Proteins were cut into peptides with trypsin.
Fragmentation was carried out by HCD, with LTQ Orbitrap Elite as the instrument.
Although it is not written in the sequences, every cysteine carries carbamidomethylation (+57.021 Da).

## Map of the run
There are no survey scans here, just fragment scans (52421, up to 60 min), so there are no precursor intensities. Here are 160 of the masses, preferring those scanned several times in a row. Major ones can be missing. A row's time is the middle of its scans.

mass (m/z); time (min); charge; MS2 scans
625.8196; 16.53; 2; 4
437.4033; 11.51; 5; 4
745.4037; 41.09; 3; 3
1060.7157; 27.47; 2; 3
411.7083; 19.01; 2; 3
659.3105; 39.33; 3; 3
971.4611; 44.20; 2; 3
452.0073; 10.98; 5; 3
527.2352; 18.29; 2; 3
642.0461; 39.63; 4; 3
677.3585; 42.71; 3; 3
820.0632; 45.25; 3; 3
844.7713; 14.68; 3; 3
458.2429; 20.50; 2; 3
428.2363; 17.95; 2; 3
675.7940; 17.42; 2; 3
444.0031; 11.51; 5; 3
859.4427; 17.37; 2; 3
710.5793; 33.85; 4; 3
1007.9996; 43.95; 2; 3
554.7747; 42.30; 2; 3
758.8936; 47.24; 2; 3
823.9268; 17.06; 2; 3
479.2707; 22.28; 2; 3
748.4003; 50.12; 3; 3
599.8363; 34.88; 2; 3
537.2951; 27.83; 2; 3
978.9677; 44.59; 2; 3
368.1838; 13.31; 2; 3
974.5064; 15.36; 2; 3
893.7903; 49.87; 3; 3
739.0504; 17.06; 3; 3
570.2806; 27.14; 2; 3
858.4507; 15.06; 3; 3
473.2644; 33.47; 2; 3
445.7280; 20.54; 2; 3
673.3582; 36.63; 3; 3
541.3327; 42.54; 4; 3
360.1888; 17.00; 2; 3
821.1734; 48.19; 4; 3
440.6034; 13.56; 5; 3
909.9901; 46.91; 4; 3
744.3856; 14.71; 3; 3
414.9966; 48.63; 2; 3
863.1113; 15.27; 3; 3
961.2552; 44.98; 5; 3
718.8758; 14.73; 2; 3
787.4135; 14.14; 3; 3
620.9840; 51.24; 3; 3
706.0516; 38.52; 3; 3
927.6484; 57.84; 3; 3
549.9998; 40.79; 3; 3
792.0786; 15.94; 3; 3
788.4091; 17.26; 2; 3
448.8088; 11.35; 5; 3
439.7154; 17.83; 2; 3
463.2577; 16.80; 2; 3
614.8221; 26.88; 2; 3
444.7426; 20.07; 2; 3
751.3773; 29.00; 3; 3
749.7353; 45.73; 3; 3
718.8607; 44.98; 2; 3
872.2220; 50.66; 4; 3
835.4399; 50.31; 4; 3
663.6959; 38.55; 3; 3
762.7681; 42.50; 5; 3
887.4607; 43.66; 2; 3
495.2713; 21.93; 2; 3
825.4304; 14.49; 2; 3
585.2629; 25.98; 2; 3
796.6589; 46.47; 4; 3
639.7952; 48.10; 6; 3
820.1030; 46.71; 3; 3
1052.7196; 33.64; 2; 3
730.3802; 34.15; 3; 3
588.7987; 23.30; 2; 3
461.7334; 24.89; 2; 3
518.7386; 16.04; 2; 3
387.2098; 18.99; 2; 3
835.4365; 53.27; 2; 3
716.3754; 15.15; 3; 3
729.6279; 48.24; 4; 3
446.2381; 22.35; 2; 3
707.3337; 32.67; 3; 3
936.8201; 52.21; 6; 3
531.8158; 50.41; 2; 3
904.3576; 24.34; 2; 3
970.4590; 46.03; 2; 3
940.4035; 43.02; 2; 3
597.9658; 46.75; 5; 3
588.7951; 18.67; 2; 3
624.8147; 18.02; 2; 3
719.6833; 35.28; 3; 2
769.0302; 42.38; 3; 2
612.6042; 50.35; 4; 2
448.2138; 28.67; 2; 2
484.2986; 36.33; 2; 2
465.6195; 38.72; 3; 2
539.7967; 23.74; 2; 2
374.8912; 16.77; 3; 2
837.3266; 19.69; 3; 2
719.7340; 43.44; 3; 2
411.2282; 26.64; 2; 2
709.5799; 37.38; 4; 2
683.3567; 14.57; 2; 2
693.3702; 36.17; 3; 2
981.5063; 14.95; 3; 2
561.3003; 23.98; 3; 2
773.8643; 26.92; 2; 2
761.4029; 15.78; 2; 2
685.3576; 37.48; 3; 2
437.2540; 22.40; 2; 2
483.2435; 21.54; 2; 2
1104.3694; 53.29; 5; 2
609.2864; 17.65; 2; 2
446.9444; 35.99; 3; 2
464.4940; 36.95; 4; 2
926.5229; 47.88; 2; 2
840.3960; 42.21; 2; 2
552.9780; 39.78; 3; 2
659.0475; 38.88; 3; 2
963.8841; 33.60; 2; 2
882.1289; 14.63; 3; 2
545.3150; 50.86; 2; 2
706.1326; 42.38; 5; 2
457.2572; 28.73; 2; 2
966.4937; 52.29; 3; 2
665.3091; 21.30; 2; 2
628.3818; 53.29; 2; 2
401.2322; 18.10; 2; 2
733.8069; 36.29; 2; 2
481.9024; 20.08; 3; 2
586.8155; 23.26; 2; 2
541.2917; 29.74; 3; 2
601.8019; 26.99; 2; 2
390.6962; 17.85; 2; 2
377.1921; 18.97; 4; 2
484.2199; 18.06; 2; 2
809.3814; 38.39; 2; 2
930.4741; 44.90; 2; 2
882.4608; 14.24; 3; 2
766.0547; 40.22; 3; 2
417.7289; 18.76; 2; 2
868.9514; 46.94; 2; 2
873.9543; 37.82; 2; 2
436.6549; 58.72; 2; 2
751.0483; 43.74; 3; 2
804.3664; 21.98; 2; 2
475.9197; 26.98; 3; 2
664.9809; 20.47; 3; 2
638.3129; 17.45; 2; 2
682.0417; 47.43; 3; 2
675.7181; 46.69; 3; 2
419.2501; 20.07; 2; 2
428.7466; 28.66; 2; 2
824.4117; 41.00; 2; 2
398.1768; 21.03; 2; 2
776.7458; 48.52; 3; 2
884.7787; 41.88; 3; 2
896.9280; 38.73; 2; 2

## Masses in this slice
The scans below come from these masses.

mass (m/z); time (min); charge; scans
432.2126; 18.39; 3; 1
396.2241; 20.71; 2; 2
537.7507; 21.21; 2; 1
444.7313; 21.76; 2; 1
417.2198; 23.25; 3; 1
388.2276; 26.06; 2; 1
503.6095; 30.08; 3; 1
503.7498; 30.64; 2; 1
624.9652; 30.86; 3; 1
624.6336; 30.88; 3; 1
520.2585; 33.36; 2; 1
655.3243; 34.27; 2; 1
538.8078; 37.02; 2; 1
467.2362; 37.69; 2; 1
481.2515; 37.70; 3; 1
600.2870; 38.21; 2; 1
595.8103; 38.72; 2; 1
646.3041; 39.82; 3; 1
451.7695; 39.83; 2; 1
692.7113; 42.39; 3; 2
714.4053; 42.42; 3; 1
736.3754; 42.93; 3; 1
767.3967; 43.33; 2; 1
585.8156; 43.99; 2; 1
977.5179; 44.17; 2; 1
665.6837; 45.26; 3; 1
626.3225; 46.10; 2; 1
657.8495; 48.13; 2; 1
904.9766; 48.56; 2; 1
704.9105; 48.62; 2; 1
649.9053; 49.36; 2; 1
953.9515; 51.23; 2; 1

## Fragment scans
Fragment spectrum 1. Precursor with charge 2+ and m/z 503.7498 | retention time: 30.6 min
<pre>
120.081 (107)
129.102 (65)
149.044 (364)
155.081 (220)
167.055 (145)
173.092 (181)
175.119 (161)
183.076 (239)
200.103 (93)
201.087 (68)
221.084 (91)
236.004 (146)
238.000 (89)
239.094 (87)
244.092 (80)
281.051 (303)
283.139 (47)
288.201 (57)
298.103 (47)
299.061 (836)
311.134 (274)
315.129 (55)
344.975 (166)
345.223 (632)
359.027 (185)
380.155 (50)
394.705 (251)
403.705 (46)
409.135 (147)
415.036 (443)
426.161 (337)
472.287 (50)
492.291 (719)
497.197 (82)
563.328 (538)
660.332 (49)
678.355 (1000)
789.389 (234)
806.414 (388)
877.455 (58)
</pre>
Hits:
1. EAQDAFGLR, confident, 99%
Annotated peaks: 678.355 (y6); 492.291 (y4); 345.223 (y3); 563.328 (y5); 806.414 (y7); 426.161 (b4-H2O); 311.134 (b3-H2O); 394.705 (y7-H2O 2+); 183.076 (b2-H2O); 789.389 (y7-NH3); 173.092 (a2); 175.119 (y1); 120.081 (imm. F); 200.103 (internal AQ); 497.197 (b5-H2O); 244.092 (internal QD); 201.087 (b2); 877.455 (y8); 288.201 (y2); 315.129 (internal AQD)

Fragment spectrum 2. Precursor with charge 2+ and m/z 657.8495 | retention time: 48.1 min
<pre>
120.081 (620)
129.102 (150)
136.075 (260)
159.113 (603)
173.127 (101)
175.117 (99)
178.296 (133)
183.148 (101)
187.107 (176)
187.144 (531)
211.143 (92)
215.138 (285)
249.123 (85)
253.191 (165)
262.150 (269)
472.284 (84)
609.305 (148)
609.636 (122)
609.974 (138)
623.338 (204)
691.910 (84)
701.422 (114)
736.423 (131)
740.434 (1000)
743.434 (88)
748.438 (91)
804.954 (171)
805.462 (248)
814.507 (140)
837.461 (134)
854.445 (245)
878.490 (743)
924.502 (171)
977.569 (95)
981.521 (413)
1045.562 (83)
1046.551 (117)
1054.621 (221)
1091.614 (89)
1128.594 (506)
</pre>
Hits:
1. SVFGSTISLFEK, confident, 99%
Annotated peaks: 120.081 (imm. F); 159.113 (a2); 1128.594 (y10); 981.521 (y9); 623.338 (y5); 187.107 (b2); 924.502 (y8); 129.102 (y1-H2O); 837.461 (y7); 736.423 (y6)

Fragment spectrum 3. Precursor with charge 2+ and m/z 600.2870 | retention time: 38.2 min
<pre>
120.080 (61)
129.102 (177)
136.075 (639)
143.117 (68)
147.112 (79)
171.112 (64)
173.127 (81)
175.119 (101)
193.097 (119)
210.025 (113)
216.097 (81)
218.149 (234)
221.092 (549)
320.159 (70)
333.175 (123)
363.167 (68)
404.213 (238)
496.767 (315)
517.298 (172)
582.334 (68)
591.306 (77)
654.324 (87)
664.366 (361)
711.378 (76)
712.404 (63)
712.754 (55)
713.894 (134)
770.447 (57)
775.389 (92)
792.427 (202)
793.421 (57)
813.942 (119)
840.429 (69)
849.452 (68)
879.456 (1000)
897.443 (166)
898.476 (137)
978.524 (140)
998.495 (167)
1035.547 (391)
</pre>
Hits:
1. NSTGEELFFR, probable, 90%
Annotated peaks: 998.495 (y8); 897.443 (y7); 175.119 (y1); 711.378 (y5); 840.429 (y6); 582.334 (y4); 120.080 (imm. F)

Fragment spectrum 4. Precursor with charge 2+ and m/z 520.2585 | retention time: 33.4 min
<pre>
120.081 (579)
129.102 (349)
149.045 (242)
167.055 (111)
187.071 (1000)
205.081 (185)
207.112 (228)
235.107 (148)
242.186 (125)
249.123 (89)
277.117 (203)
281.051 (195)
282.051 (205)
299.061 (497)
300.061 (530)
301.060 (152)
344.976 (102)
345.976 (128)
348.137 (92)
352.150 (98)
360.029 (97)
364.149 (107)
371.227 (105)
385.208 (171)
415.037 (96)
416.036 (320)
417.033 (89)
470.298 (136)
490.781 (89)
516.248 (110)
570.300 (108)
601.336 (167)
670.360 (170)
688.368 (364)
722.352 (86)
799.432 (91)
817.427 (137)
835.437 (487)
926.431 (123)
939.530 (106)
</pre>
Hits:
1. IKEVMSFEG, confident, 99%
Annotated peaks: 187.071 (y2-H2O); 120.081 (imm. F); 835.437 (b7); 688.368 (b6); 207.112 (internal SF-CO); 277.117 (internal FE); 205.081 (y2); 670.360 (b6-H2O); 601.336 (b5); 235.107 (internal SF); 817.427 (b7-H2O); 470.298 (b4); 242.186 (b2); 926.431 (y8); 364.149 (internal SFE); 371.227 (b3); 352.150 (y3); 249.123 (internal FE-CO)

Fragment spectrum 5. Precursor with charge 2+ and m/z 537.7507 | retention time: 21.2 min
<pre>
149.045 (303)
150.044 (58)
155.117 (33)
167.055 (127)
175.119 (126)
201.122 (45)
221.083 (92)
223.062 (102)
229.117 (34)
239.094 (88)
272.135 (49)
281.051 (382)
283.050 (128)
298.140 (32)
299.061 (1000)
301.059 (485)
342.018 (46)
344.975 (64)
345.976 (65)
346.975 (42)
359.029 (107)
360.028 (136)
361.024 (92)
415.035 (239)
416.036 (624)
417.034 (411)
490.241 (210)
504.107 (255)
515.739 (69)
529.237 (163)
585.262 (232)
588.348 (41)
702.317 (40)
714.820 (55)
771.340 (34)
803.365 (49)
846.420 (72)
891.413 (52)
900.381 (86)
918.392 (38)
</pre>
Hits:
1. RDTPDWER, confident, 99%
Annotated peaks: 585.262 (b5); 490.241 (y3); 529.237 (precursor-NH3 2+); 175.119 (y1); 900.381 (b7); 272.135 (b2); 803.365 (y6); 702.317 (y5); 918.392 (y7); 771.340 (b6)

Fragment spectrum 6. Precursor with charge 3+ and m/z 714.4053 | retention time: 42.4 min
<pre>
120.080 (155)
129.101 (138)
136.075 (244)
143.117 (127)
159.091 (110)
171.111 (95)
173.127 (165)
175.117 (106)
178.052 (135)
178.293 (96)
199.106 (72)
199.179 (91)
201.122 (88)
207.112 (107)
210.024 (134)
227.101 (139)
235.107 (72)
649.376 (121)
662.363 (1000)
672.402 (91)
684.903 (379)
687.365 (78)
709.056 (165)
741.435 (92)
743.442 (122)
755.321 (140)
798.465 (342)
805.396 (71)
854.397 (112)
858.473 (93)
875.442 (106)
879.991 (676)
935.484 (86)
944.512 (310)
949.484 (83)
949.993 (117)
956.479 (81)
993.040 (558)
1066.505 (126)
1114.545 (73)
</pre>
Hits: not identified

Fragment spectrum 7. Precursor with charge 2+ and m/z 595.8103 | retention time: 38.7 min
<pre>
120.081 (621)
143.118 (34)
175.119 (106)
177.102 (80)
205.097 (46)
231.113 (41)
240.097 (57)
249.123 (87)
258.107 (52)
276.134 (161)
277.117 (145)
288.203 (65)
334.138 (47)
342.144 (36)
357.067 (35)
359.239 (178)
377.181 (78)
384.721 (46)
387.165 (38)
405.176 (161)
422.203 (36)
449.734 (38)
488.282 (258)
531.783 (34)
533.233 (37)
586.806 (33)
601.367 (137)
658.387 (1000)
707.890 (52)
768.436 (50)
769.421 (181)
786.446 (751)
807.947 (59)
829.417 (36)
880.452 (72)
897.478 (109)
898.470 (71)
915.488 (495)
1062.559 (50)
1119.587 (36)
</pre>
Hits:
1. EFQQGEAILR, possible, 55%
2. EFQGQEAILR, unlikely, 15%
Annotated peaks, assuming the first: 658.387 (y6); 786.446 (y7); 120.081 (imm. F); 769.421 (y7-NH3); 276.134 (internal FQ); 405.176 (b3); 277.117 (b2); 601.367 (y5); 897.478 (y8-NH3); 175.119 (y1); 249.123 (a2); 377.181 (a3); 288.203 (y2); 240.097 (internal GEA-H2O); 258.107 (internal GEA); 768.436 (y7-H2O); 384.721 (y7-H2O 2+); 387.165 (b3-H2O); 533.233 (b4); 586.806 (precursor-H2O 2+)

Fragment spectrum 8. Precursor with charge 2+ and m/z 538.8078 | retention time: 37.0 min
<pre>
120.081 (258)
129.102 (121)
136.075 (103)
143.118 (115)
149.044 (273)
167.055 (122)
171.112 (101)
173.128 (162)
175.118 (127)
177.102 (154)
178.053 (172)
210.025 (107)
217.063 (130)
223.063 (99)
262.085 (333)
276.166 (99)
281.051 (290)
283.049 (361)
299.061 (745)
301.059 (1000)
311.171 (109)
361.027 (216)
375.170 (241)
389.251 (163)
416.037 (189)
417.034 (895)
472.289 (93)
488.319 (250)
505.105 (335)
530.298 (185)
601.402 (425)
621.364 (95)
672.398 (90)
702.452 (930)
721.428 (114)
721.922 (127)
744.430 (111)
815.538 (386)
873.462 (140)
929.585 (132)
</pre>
Hits:
1. M[Oxidation]NLTLVITR, confident, 99%
Annotated peaks: 702.452 (y6); 601.402 (y5); 815.538 (y7); 262.085 (b2); 488.319 (y4); 375.170 (b3); 530.298 (precursor-NH3 2+); 389.251 (y3); 929.585 (y8); 175.118 (y1); 311.171 (b3-CH4SO); 276.166 (y2)

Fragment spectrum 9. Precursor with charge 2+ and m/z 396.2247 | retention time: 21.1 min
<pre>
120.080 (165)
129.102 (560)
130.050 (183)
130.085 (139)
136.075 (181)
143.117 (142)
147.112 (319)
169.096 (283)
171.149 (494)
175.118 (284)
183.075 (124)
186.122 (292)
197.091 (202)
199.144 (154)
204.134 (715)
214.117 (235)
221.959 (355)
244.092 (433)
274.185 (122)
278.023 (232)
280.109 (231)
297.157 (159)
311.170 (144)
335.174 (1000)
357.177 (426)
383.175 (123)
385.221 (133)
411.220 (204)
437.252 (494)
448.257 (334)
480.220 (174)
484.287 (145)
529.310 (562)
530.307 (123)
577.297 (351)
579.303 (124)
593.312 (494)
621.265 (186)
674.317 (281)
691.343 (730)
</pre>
Hits:
1. VVLM[Oxidation]ASR, probable, 95%
Annotated peaks: 529.310 (y5-CH4SO); 171.149 (a2); 593.312 (y5); 175.118 (y1); 480.220 (y4); 297.157 (y5 2+); 199.144 (b2); 530.307 (b5)
Likely also present: VNEIMGK (2+), giving 147.112 (y1); 204.134 (y2); 214.117 (b2); 335.174 (y3); 448.257 (y4); 577.297 (y5); 691.343 (y6)

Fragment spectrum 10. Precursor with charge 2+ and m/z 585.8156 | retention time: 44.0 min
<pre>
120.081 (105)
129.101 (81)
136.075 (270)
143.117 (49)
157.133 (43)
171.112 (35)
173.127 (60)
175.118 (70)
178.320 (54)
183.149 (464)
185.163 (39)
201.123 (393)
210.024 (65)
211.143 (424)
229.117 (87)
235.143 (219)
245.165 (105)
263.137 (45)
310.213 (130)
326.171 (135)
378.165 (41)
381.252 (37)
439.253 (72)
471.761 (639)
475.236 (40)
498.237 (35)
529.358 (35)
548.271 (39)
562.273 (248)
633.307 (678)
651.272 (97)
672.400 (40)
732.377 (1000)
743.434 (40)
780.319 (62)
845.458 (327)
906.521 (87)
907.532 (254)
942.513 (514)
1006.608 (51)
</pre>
Hits:
1. DLPLVASNWR, confident, 99%
Annotated peaks: 732.377 (y6); 633.307 (y5); 471.761 (y8 2+); 942.513 (y8); 183.149 (internal LP-CO); 211.143 (internal LP); 201.123 (a2); 845.458 (y7); 562.273 (y4); 326.171 (b3); 310.213 (internal PLV); 229.117 (b2); 439.253 (b4); 175.118 (y1); 143.117 (internal VA-CO); 475.236 (y3); 171.112 (internal VA)

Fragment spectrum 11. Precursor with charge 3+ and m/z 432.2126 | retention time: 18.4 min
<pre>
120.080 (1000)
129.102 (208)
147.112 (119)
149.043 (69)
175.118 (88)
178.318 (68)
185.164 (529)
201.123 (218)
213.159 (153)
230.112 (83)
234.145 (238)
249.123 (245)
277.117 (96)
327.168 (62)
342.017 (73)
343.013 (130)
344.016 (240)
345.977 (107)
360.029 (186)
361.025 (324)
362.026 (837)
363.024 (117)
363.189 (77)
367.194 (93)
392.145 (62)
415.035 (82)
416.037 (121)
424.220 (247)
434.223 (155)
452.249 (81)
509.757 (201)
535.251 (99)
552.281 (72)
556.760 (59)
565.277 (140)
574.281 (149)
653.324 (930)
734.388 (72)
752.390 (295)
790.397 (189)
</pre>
Hits:
1. FEDLNNKAESK, confident, 99%
Annotated peaks: 120.080 (imm. F); 249.123 (a2); 234.145 (y2); 129.102 (y1-H2O); 509.757 (y9 2+); 790.397 (y7); 434.223 (y4); 574.281 (y10 2+); 565.277 (y10-H2O 2+); 147.112 (y1); 277.117 (b2); 452.249 (y8 2+); 363.189 (y3); 392.145 (b3)

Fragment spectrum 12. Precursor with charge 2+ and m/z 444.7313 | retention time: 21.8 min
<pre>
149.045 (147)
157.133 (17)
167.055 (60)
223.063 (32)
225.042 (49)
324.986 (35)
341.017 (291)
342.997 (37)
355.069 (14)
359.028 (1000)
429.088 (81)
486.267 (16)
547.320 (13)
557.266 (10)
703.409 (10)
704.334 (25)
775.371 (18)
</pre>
Hits:
1. LAFDASHK, probable, 90%
Annotated peaks: 704.334 (y6); 775.371 (y7); 157.133 (a2); 557.266 (y5)

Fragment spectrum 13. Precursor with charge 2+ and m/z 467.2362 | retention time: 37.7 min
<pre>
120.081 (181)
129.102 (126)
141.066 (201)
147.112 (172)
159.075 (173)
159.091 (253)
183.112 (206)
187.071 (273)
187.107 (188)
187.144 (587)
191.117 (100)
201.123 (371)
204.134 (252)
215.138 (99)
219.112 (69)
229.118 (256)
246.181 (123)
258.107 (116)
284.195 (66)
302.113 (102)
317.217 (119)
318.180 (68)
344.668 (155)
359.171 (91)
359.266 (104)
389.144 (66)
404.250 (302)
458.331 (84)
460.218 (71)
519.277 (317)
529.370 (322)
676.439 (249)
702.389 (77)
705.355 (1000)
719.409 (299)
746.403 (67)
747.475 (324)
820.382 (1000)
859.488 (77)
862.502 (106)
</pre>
Hits:
1. LDWDSLGK, confident, 99%
Annotated peaks: 705.355 (y6); 820.382 (y7); 201.123 (a2); 519.277 (y5); 404.250 (y4); 229.118 (b2); 159.091 (imm. W); 204.134 (y2); 187.107 (y2-NH3); 147.112 (y1); 344.668 (y6-NH3 2+); 129.102 (y1-H2O); 317.217 (y3); 302.113 (internal DW); 389.144 (internal WDS)

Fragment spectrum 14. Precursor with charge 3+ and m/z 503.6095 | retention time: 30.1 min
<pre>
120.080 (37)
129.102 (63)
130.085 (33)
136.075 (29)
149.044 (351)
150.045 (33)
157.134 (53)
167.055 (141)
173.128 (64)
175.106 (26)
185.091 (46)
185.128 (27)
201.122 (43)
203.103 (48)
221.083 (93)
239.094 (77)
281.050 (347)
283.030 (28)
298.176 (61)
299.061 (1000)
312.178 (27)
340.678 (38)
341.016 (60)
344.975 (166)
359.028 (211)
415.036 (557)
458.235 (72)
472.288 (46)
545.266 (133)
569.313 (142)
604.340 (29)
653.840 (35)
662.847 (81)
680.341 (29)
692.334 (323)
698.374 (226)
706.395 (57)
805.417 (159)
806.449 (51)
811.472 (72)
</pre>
Hits:
1. ALLRDEIEGTVHR, probable, 90%
Annotated peaks: 698.374 (b6); 569.313 (y5); 662.847 (y11 2+); 811.472 (b7); 157.134 (a2); 340.678 (y6-H2O 2+); 653.840 (y11-H2O 2+); 680.341 (y6-H2O); 312.178 (y2); 185.128 (b2)

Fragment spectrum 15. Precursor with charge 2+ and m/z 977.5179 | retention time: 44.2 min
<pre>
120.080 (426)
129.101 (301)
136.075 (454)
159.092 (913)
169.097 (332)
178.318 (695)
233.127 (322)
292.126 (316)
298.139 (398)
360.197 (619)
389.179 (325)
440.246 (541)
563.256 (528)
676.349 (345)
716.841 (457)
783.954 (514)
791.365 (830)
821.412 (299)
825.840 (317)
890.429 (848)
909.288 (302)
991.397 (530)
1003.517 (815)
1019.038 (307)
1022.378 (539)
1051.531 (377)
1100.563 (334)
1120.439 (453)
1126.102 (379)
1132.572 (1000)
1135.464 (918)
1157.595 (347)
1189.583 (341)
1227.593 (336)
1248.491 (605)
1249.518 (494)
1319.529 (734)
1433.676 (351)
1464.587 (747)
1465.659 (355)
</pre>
Hits: no reliable match

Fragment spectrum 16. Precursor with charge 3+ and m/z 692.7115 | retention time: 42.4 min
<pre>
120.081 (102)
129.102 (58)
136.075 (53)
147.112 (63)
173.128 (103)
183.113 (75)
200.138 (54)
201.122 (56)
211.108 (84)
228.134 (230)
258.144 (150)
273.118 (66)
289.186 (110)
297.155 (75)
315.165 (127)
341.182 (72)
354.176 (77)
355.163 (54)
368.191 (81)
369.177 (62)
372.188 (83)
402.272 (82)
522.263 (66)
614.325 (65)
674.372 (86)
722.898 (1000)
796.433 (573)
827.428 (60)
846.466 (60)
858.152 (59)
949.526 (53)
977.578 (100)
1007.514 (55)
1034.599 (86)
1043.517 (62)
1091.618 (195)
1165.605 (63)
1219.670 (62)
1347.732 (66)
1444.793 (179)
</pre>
Hits:
1. LNSAVFPGAQGGPLEHVIAAK, confident, 99%
Annotated peaks: 722.898 (y15 2+); 796.433 (y16 2+); 228.134 (b2); 1091.618 (y11); 1444.793 (y15); 258.144 (internal SAV); 315.165 (b3); 289.186 (y3); 120.081 (imm. F); 977.578 (y9); 1034.599 (y10); 674.372 (y14 2+); 211.108 (b2-NH3); 372.188 (internal NSAV); 402.272 (y4); 368.191 (b4-H2O); 354.176 (internal PGAQ); 297.155 (b3-H2O); 273.118 (internal NSA); 1347.732 (y14); 614.325 (b6-H2O); 147.112 (y1); 369.177 (b4-NH3); 1219.670 (y12); 129.102 (y1-H2O); 201.122 (y2-NH3); 200.138 (a2)

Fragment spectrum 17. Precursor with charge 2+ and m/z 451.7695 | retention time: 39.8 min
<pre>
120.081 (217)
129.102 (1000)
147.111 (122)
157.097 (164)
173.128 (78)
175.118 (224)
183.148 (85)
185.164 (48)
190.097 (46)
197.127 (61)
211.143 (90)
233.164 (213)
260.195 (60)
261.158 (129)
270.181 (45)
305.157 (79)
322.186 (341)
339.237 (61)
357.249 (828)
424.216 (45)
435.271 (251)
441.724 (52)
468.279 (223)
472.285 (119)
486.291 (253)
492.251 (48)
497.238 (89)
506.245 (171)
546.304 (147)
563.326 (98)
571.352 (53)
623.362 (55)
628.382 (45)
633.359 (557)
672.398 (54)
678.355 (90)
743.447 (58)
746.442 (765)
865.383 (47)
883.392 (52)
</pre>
Hits:
1. GVLFEPLK, confident, 99%
Annotated peaks: 129.102 (a2); 357.249 (y3); 746.442 (y6); 633.359 (y5); 486.291 (y4); 468.279 (y4-H2O); 120.081 (imm. F); 233.164 (internal LF-CO); 157.097 (b2); 261.158 (internal LF); 147.111 (y1); 211.143 (internal PL); 183.148 (internal PL-CO); 339.237 (y3-H2O); 260.195 (y2); 270.181 (b3)

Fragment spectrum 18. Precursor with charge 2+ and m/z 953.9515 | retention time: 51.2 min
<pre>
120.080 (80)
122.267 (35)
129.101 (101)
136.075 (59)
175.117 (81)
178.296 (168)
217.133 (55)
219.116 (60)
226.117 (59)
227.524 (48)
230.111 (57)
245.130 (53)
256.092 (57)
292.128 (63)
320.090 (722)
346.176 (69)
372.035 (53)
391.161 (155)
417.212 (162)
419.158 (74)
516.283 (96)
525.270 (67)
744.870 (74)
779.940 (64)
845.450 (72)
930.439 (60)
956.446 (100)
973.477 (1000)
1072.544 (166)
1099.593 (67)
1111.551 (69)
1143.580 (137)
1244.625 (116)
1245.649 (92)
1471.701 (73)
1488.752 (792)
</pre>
Hits:
1. GDM[Oxidation]VPFTAVPFGFYTNK, probable, 90%
Annotated peaks: 973.477 (y8); 1488.752 (y13); 320.090 (b3); 1072.544 (y9); 417.212 (internal PFTA); 391.161 (a4); 1143.580 (y10); 1244.625 (y11); 129.101 (y1-H2O); 956.446 (y8-NH3); 516.283 (internal PFTAV); 120.080 (imm. F); 744.870 (y13 2+); 419.158 (b4); 346.176 (internal PFT); 525.270 (y4); 136.075 (imm. Y); 256.092 (b3-CH4SO); 217.133 (internal PF-CO); 245.130 (internal PF)

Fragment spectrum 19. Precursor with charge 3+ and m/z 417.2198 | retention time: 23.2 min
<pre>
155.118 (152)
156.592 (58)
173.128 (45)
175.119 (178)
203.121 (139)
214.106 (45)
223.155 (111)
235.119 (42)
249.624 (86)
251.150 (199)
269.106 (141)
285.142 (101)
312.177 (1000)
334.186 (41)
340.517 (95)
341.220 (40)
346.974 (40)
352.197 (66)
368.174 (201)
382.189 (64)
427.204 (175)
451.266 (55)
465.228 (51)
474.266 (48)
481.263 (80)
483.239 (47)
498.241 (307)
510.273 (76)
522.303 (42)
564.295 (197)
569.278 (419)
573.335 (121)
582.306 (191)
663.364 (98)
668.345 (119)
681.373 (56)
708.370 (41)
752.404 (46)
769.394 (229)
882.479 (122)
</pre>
Hits:
1. VMHLTVAADHR, confident, 99%
Annotated peaks: 312.177 (y2); 569.278 (y5); 498.241 (y4); 769.394 (y7); 368.174 (b3); 251.150 (internal HL); 564.295 (b5-H2O); 582.306 (b5); 175.119 (y1); 427.204 (y3); 269.106 (internal MH); 203.121 (a2); 882.479 (y8); 668.345 (y6); 223.155 (internal HL-CO); 285.142 (y5 2+); 663.364 (b6-H2O); 340.517 (y9 3+); 249.624 (y4 2+); 481.263 (b4); 510.273 (y9 2+); 352.197 (internal HLT); 382.189 (internal MHL); 156.592 (y2 2+); 681.373 (b6); 451.266 (internal HLTV); 483.239 (internal MHLT); 752.404 (b7); 214.106 (y3 2+); 334.186 (internal HLT-H2O)

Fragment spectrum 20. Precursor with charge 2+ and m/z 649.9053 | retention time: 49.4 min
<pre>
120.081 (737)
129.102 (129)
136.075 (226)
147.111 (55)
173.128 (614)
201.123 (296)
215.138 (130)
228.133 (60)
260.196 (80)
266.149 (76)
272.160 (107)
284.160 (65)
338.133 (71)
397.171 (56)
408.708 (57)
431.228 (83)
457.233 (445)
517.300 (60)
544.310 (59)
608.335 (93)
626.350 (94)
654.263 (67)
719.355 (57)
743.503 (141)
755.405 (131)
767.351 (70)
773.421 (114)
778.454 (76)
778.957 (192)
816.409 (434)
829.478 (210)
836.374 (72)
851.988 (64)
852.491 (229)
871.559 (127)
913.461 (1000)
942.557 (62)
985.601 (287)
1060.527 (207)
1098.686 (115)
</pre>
Hits:
1. SLINQSVIAILK, confident, 99%
Annotated peaks: 173.128 (a2); 201.123 (b2); 985.601 (y9); 743.503 (y7); 129.102 (y1-H2O); 871.559 (y8); 1098.686 (y10); 260.196 (y2); 147.111 (y1)

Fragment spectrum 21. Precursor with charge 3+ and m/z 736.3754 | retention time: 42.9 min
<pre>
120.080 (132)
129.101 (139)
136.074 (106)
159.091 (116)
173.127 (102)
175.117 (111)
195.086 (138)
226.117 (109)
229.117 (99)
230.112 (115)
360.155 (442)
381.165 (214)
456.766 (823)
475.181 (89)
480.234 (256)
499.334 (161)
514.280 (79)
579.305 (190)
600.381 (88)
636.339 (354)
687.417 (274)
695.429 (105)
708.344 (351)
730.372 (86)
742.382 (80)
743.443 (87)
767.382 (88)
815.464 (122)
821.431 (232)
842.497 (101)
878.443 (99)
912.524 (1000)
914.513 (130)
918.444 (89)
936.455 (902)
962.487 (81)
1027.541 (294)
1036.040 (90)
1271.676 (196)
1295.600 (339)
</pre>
Hits:
1. HGWVVEIDPFDPQSTPVKR, confident, 99%
Annotated peaks: 912.524 (y8); 936.455 (b8); 456.766 (y8 2+); 360.155 (internal DPF); 636.339 (y11 2+); 708.344 (b6); 1295.600 (b11); 1027.541 (y9); 687.417 (y6); 480.234 (b4); 821.431 (b7); 381.165 (b3); 1271.676 (y11); 579.305 (b5); 499.334 (y4); 195.086 (b2); 120.080 (imm. F); 815.464 (y7); 159.091 (imm. W); 175.117 (y1); 226.117 (internal PQ); 229.117 (internal VE); 918.444 (b8-H2O); 475.181 (internal DPFD); 600.381 (y5); 730.372 (precursor-H2O 3+); 514.280 (y9 2+)

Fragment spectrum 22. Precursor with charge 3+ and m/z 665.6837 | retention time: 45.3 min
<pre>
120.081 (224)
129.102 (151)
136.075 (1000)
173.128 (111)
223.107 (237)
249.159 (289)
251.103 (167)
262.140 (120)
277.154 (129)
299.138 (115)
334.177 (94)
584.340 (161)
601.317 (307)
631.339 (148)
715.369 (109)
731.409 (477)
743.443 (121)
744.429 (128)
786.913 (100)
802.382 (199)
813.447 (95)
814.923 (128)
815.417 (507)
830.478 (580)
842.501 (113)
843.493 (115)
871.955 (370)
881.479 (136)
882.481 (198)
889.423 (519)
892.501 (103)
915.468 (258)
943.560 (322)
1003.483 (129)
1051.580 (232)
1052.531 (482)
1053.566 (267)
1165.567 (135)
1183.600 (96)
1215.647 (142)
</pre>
Hits:
1. KNEVLFVLYSSNPIDEK, confident, 98%
Annotated peaks: 136.075 (imm. Y); 830.478 (b7); 889.423 (y8); 731.409 (b6); 943.560 (b8); 601.317 (y5); 249.159 (internal LY-CO); 223.107 (internal YS-CO); 120.081 (imm. F); 802.382 (y7); 251.103 (internal YS); 584.340 (b5); 129.102 (y1-H2O); 1165.567 (y10); 277.154 (internal LY); 715.369 (y6); 813.447 (b7-NH3)

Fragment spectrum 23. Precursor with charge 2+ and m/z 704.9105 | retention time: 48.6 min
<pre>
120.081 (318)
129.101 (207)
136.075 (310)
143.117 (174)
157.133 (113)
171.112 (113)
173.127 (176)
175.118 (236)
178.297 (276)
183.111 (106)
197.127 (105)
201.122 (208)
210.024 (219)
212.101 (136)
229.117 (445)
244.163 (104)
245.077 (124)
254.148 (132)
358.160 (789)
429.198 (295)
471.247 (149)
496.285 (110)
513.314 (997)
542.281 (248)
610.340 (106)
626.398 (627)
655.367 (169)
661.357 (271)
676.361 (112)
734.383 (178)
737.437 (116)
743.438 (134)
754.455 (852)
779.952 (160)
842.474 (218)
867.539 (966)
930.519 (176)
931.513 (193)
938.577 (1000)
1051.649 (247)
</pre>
Hits:
1. LDELALQLPQLR, confident, 99%
Annotated peaks: 938.577 (y8); 513.314 (y4); 867.539 (y7); 754.455 (y6); 358.160 (b3); 626.398 (y5); 229.117 (b2); 429.198 (internal DELA); 542.281 (b5); 175.118 (y1); 201.122 (a2); 655.367 (b6); 471.247 (b4); 245.077 (internal DE); 496.285 (y4-NH3)

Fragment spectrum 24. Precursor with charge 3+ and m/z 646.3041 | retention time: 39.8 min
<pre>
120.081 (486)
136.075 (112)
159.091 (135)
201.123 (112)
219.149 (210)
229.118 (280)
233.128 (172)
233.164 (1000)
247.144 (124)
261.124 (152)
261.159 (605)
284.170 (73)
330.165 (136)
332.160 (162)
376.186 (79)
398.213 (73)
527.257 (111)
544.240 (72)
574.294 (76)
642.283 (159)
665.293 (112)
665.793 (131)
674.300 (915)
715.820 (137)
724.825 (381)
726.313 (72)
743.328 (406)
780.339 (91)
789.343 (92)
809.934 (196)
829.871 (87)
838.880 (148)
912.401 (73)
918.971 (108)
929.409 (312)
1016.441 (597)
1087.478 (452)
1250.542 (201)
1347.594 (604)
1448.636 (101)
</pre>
Hits:
1. IFVETPYASWTDENHK, confident, 99%
Annotated peaks: 233.164 (a2); 674.300 (y11 2+); 261.159 (b2); 1347.594 (y11); 1016.441 (y8); 120.081 (imm. F); 1087.478 (y9); 743.328 (y6); 724.825 (y12 2+); 929.409 (y7); 229.118 (internal VE); 219.149 (internal FV-CO); 1250.542 (y10); 233.128 (internal PY-CO); 332.160 (internal PYA); 642.283 (y5); 261.124 (internal PY); 838.880 (y14 2+); 715.820 (y12-H2O 2+); 330.165 (internal VET); 159.091 (imm. W); 665.793 (y11-NH3 2+); 247.144 (internal FV); 665.293 (y11-H2O 2+); 201.123 (internal VE-CO); 136.075 (imm. Y); 527.257 (y4); 1448.636 (y12); 789.343 (y13 2+); 780.339 (y13-H2O 2+); 829.871 (y14-H2O 2+); 376.186 (internal FVE); 284.170 (y2); 398.213 (y3); 544.240 (y9 2+)

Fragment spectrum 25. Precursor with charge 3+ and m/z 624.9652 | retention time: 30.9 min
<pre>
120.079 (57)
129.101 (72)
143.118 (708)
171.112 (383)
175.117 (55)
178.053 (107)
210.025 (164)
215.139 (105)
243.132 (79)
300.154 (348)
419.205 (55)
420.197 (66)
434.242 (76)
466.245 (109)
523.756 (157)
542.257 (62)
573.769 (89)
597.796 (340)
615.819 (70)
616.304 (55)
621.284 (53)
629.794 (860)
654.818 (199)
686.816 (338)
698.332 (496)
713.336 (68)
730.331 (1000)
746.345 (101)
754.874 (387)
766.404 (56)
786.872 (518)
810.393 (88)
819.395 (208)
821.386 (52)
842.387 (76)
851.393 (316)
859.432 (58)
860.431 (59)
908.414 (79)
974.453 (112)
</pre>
Hits:
1. GLELSNPDDENIRPM[Oxidation]R with an M+1 precursor, confident, 99%
Annotated peaks: 730.331 (y12 2+); 629.794 (y10 2+); 143.118 (a2); 786.872 (y13 2+); 698.332 (y12-CH4SO 2+); 754.874 (y13-CH4SO 2+); 171.112 (b2); 300.154 (b3); 597.796 (y10-CH4SO 2+); 686.816 (y11 2+); 851.393 (y14 2+); 819.395 (y14-CH4SO 2+); 654.818 (y11-CH4SO 2+); 523.756 (y8 2+); 466.245 (y7 2+); 215.139 (internal LE-CO); 243.132 (internal LE); 434.242 (y7-CH4SO 2+); 842.387 (y14-H2O 2+); 175.117 (y1); 419.205 (y3); 621.284 (y10-NH3 2+)

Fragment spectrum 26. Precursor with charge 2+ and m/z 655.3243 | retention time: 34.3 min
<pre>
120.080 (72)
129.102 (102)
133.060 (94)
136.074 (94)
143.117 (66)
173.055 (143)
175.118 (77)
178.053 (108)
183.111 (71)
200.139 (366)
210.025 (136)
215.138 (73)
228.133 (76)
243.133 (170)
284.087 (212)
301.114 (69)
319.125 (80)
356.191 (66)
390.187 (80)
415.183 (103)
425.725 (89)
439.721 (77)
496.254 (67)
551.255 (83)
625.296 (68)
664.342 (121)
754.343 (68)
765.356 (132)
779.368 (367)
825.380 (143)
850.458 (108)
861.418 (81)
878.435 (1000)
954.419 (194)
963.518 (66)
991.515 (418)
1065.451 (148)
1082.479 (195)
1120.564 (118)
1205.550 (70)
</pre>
Hits: none found

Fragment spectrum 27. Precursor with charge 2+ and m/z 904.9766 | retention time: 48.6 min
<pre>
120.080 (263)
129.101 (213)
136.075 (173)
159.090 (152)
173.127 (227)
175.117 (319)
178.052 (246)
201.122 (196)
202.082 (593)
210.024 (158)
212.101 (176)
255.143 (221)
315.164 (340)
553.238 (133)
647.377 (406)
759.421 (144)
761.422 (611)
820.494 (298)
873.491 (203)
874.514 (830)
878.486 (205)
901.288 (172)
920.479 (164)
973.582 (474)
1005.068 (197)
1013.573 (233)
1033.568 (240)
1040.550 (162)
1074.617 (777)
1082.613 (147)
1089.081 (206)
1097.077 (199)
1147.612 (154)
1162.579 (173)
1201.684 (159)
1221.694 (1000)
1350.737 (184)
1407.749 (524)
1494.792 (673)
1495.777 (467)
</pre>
Hits:
1. SNLSGEFTVINPYLVR, confident, 99%
Annotated peaks: 1221.694 (y10); 874.514 (y7); 1074.617 (y9); 1494.792 (y13); 761.422 (y6); 202.082 (b2); 1407.749 (y12); 973.582 (y8); 647.377 (y5); 315.164 (b3); 175.117 (y1); 120.080 (imm. F); 173.127 (internal LS-CO); 201.122 (internal LS); 1350.737 (y11); 212.101 (internal NP); 1162.579 (b11); 136.075 (imm. Y)

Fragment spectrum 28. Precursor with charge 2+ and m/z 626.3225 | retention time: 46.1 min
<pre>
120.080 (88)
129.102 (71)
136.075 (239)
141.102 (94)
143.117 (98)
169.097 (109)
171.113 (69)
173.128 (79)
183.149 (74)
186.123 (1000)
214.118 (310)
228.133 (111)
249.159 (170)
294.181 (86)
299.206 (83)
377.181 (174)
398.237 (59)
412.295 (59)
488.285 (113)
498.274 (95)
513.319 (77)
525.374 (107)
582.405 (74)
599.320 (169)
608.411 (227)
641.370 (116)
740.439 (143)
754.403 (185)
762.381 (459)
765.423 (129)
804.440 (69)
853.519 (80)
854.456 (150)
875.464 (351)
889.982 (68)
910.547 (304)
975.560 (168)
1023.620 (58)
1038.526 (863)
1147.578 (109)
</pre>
Hits:
1. NVYIYTGFFK, confident, 99%
Annotated peaks: 186.123 (a2); 1038.526 (y8); 762.381 (y6); 875.464 (y7); 214.118 (b2); 136.075 (imm. Y); 377.181 (b3); 599.320 (y5); 498.274 (y4); 120.080 (imm. F); 294.181 (y2); 129.102 (y1-H2O)

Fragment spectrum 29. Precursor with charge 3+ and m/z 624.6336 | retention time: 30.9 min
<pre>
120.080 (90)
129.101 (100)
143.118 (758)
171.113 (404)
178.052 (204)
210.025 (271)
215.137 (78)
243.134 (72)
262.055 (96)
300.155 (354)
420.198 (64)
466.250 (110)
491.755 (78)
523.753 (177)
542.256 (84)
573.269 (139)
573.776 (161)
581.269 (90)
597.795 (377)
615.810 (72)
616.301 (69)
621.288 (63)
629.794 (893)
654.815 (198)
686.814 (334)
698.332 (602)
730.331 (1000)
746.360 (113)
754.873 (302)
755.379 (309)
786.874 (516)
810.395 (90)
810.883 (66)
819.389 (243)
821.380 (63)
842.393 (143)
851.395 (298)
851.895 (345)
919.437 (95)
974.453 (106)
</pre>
Hits:
1. GLELSNPDDENIRPM[Oxidation]R, confident, 99%
Annotated peaks: 730.331 (y12 2+); 629.794 (y10 2+); 143.118 (a2); 698.332 (y12-CH4SO 2+); 786.874 (y13 2+); 171.113 (b2); 597.795 (y10-CH4SO 2+); 300.155 (b3); 851.895 (y14 2+ iso1); 686.814 (y11 2+); 755.379 (y13-CH4SO 2+ iso1); 754.873 (y13-CH4SO 2+); 851.395 (y14 2+); 654.815 (y11-CH4SO 2+); 523.753 (y8 2+); 842.393 (y14-H2O 2+); 581.269 (y9 2+); 215.137 (internal LE-CO); 491.755 (y8-CH4SO 2+); 243.134 (internal LE)

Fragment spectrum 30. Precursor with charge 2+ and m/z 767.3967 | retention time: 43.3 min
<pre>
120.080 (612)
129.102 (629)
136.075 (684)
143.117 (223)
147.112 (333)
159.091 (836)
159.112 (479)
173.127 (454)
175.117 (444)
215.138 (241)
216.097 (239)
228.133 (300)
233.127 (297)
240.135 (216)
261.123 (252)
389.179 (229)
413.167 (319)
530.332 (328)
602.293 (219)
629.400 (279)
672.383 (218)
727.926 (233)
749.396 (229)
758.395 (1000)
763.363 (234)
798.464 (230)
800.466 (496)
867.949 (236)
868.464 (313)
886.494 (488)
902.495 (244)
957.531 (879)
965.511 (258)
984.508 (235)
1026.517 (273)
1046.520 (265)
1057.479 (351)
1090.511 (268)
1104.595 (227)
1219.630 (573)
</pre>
Hits:
1. QSVDFAQEVAAQIK, confident, 99%
Annotated peaks: 758.395 (precursor-H2O 2+); 957.531 (y9); 129.102 (y1-H2O); 120.080 (imm. F); 1219.630 (y11); 886.494 (y8); 1057.479 (b10-H2O); 147.112 (y1); 530.332 (y5); 413.167 (b4-NH3); 629.400 (y6); 216.097 (b2); 1104.595 (y10)

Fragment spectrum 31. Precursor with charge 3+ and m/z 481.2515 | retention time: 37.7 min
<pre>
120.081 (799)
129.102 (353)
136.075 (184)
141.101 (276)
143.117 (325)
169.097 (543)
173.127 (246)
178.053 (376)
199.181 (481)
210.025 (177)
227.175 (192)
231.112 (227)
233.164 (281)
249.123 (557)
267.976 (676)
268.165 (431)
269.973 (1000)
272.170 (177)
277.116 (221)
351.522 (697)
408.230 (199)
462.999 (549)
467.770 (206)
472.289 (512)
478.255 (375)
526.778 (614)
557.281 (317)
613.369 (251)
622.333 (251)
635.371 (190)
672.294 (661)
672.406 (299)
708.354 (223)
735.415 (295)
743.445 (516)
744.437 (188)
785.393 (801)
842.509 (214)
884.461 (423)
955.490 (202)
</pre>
Hits:
1. EFLPAVIDSAHSR, confident, 99%
Annotated peaks: 785.393 (y7); 120.081 (imm. F); 351.522 (y10 3+); 672.294 (y6); 526.778 (y10 2+); 249.123 (a2); 268.165 (internal PAV); 884.461 (y8); 478.255 (y9 2+); 557.281 (y5); 277.116 (b2); 955.490 (y9)

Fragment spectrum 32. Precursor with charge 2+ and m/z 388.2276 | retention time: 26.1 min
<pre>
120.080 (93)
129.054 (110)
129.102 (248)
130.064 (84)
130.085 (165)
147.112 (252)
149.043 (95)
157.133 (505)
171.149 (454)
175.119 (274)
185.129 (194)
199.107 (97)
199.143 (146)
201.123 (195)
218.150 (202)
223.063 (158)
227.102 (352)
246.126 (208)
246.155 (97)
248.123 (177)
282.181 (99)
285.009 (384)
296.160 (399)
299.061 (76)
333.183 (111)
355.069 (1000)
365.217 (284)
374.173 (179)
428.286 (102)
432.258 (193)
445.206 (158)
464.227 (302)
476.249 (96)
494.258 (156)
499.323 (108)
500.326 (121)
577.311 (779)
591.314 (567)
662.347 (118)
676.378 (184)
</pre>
Relative to scan 9, this peptide measures about 15.99 Da lighter. Shared peaks include that scan's b2 and y1. Shifted by that mass: that scan's y4 to 464.227, y5 to 577.311.
Hits:
1. VVLMASR, probable, 95%
Annotated peaks: 577.311 (y5); 171.149 (a2); 464.227 (y4); 175.119 (y1); 676.378 (y6); 199.143 (b2); 333.183 (y3)

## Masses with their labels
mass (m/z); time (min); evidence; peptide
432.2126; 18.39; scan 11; FEDLNNKAESK
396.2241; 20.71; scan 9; VVLM[Oxidation]ASR
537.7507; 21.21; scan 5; RDTPDWER
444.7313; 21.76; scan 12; LAFDASHK
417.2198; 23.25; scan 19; VMHLTVAADHR
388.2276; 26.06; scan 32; VVLMASR
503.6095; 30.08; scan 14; ALLRDEIEGTVHR
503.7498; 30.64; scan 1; EAQDAFGLR
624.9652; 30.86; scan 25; GLELSNPDDENIRPM[Oxidation]R with an M+1 precursor
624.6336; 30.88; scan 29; GLELSNPDDENIRPM[Oxidation]R
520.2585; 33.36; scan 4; IKEVMSFEG
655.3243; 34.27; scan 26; unlabelled
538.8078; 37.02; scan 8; M[Oxidation]NLTLVITR
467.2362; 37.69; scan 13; LDWDSLGK
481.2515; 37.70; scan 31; EFLPAVIDSAHSR
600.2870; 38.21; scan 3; NSTGEELFFR
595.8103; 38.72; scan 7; EFQQGEAILR (uncertain)
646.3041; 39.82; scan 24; IFVETPYASWTDENHK
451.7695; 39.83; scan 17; GVLFEPLK
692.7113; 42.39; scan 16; LNSAVFPGAQGGPLEHVIAAK
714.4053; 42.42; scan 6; unlabelled
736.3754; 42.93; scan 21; HGWVVEIDPFDPQSTPVKR
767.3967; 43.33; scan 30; QSVDFAQEVAAQIK
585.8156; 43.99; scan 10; DLPLVASNWR
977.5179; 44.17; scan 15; unlabelled
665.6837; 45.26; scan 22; KNEVLFVLYSSNPIDEK
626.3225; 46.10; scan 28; NVYIYTGFFK
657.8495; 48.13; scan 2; SVFGSTISLFEK
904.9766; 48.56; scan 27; SNLSGEFTVINPYLVR
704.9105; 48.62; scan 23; LDELALQLPQLR
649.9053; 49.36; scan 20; SLINQSVIAILK
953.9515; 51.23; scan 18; GDM[Oxidation]VPFTAVPFGFYTNK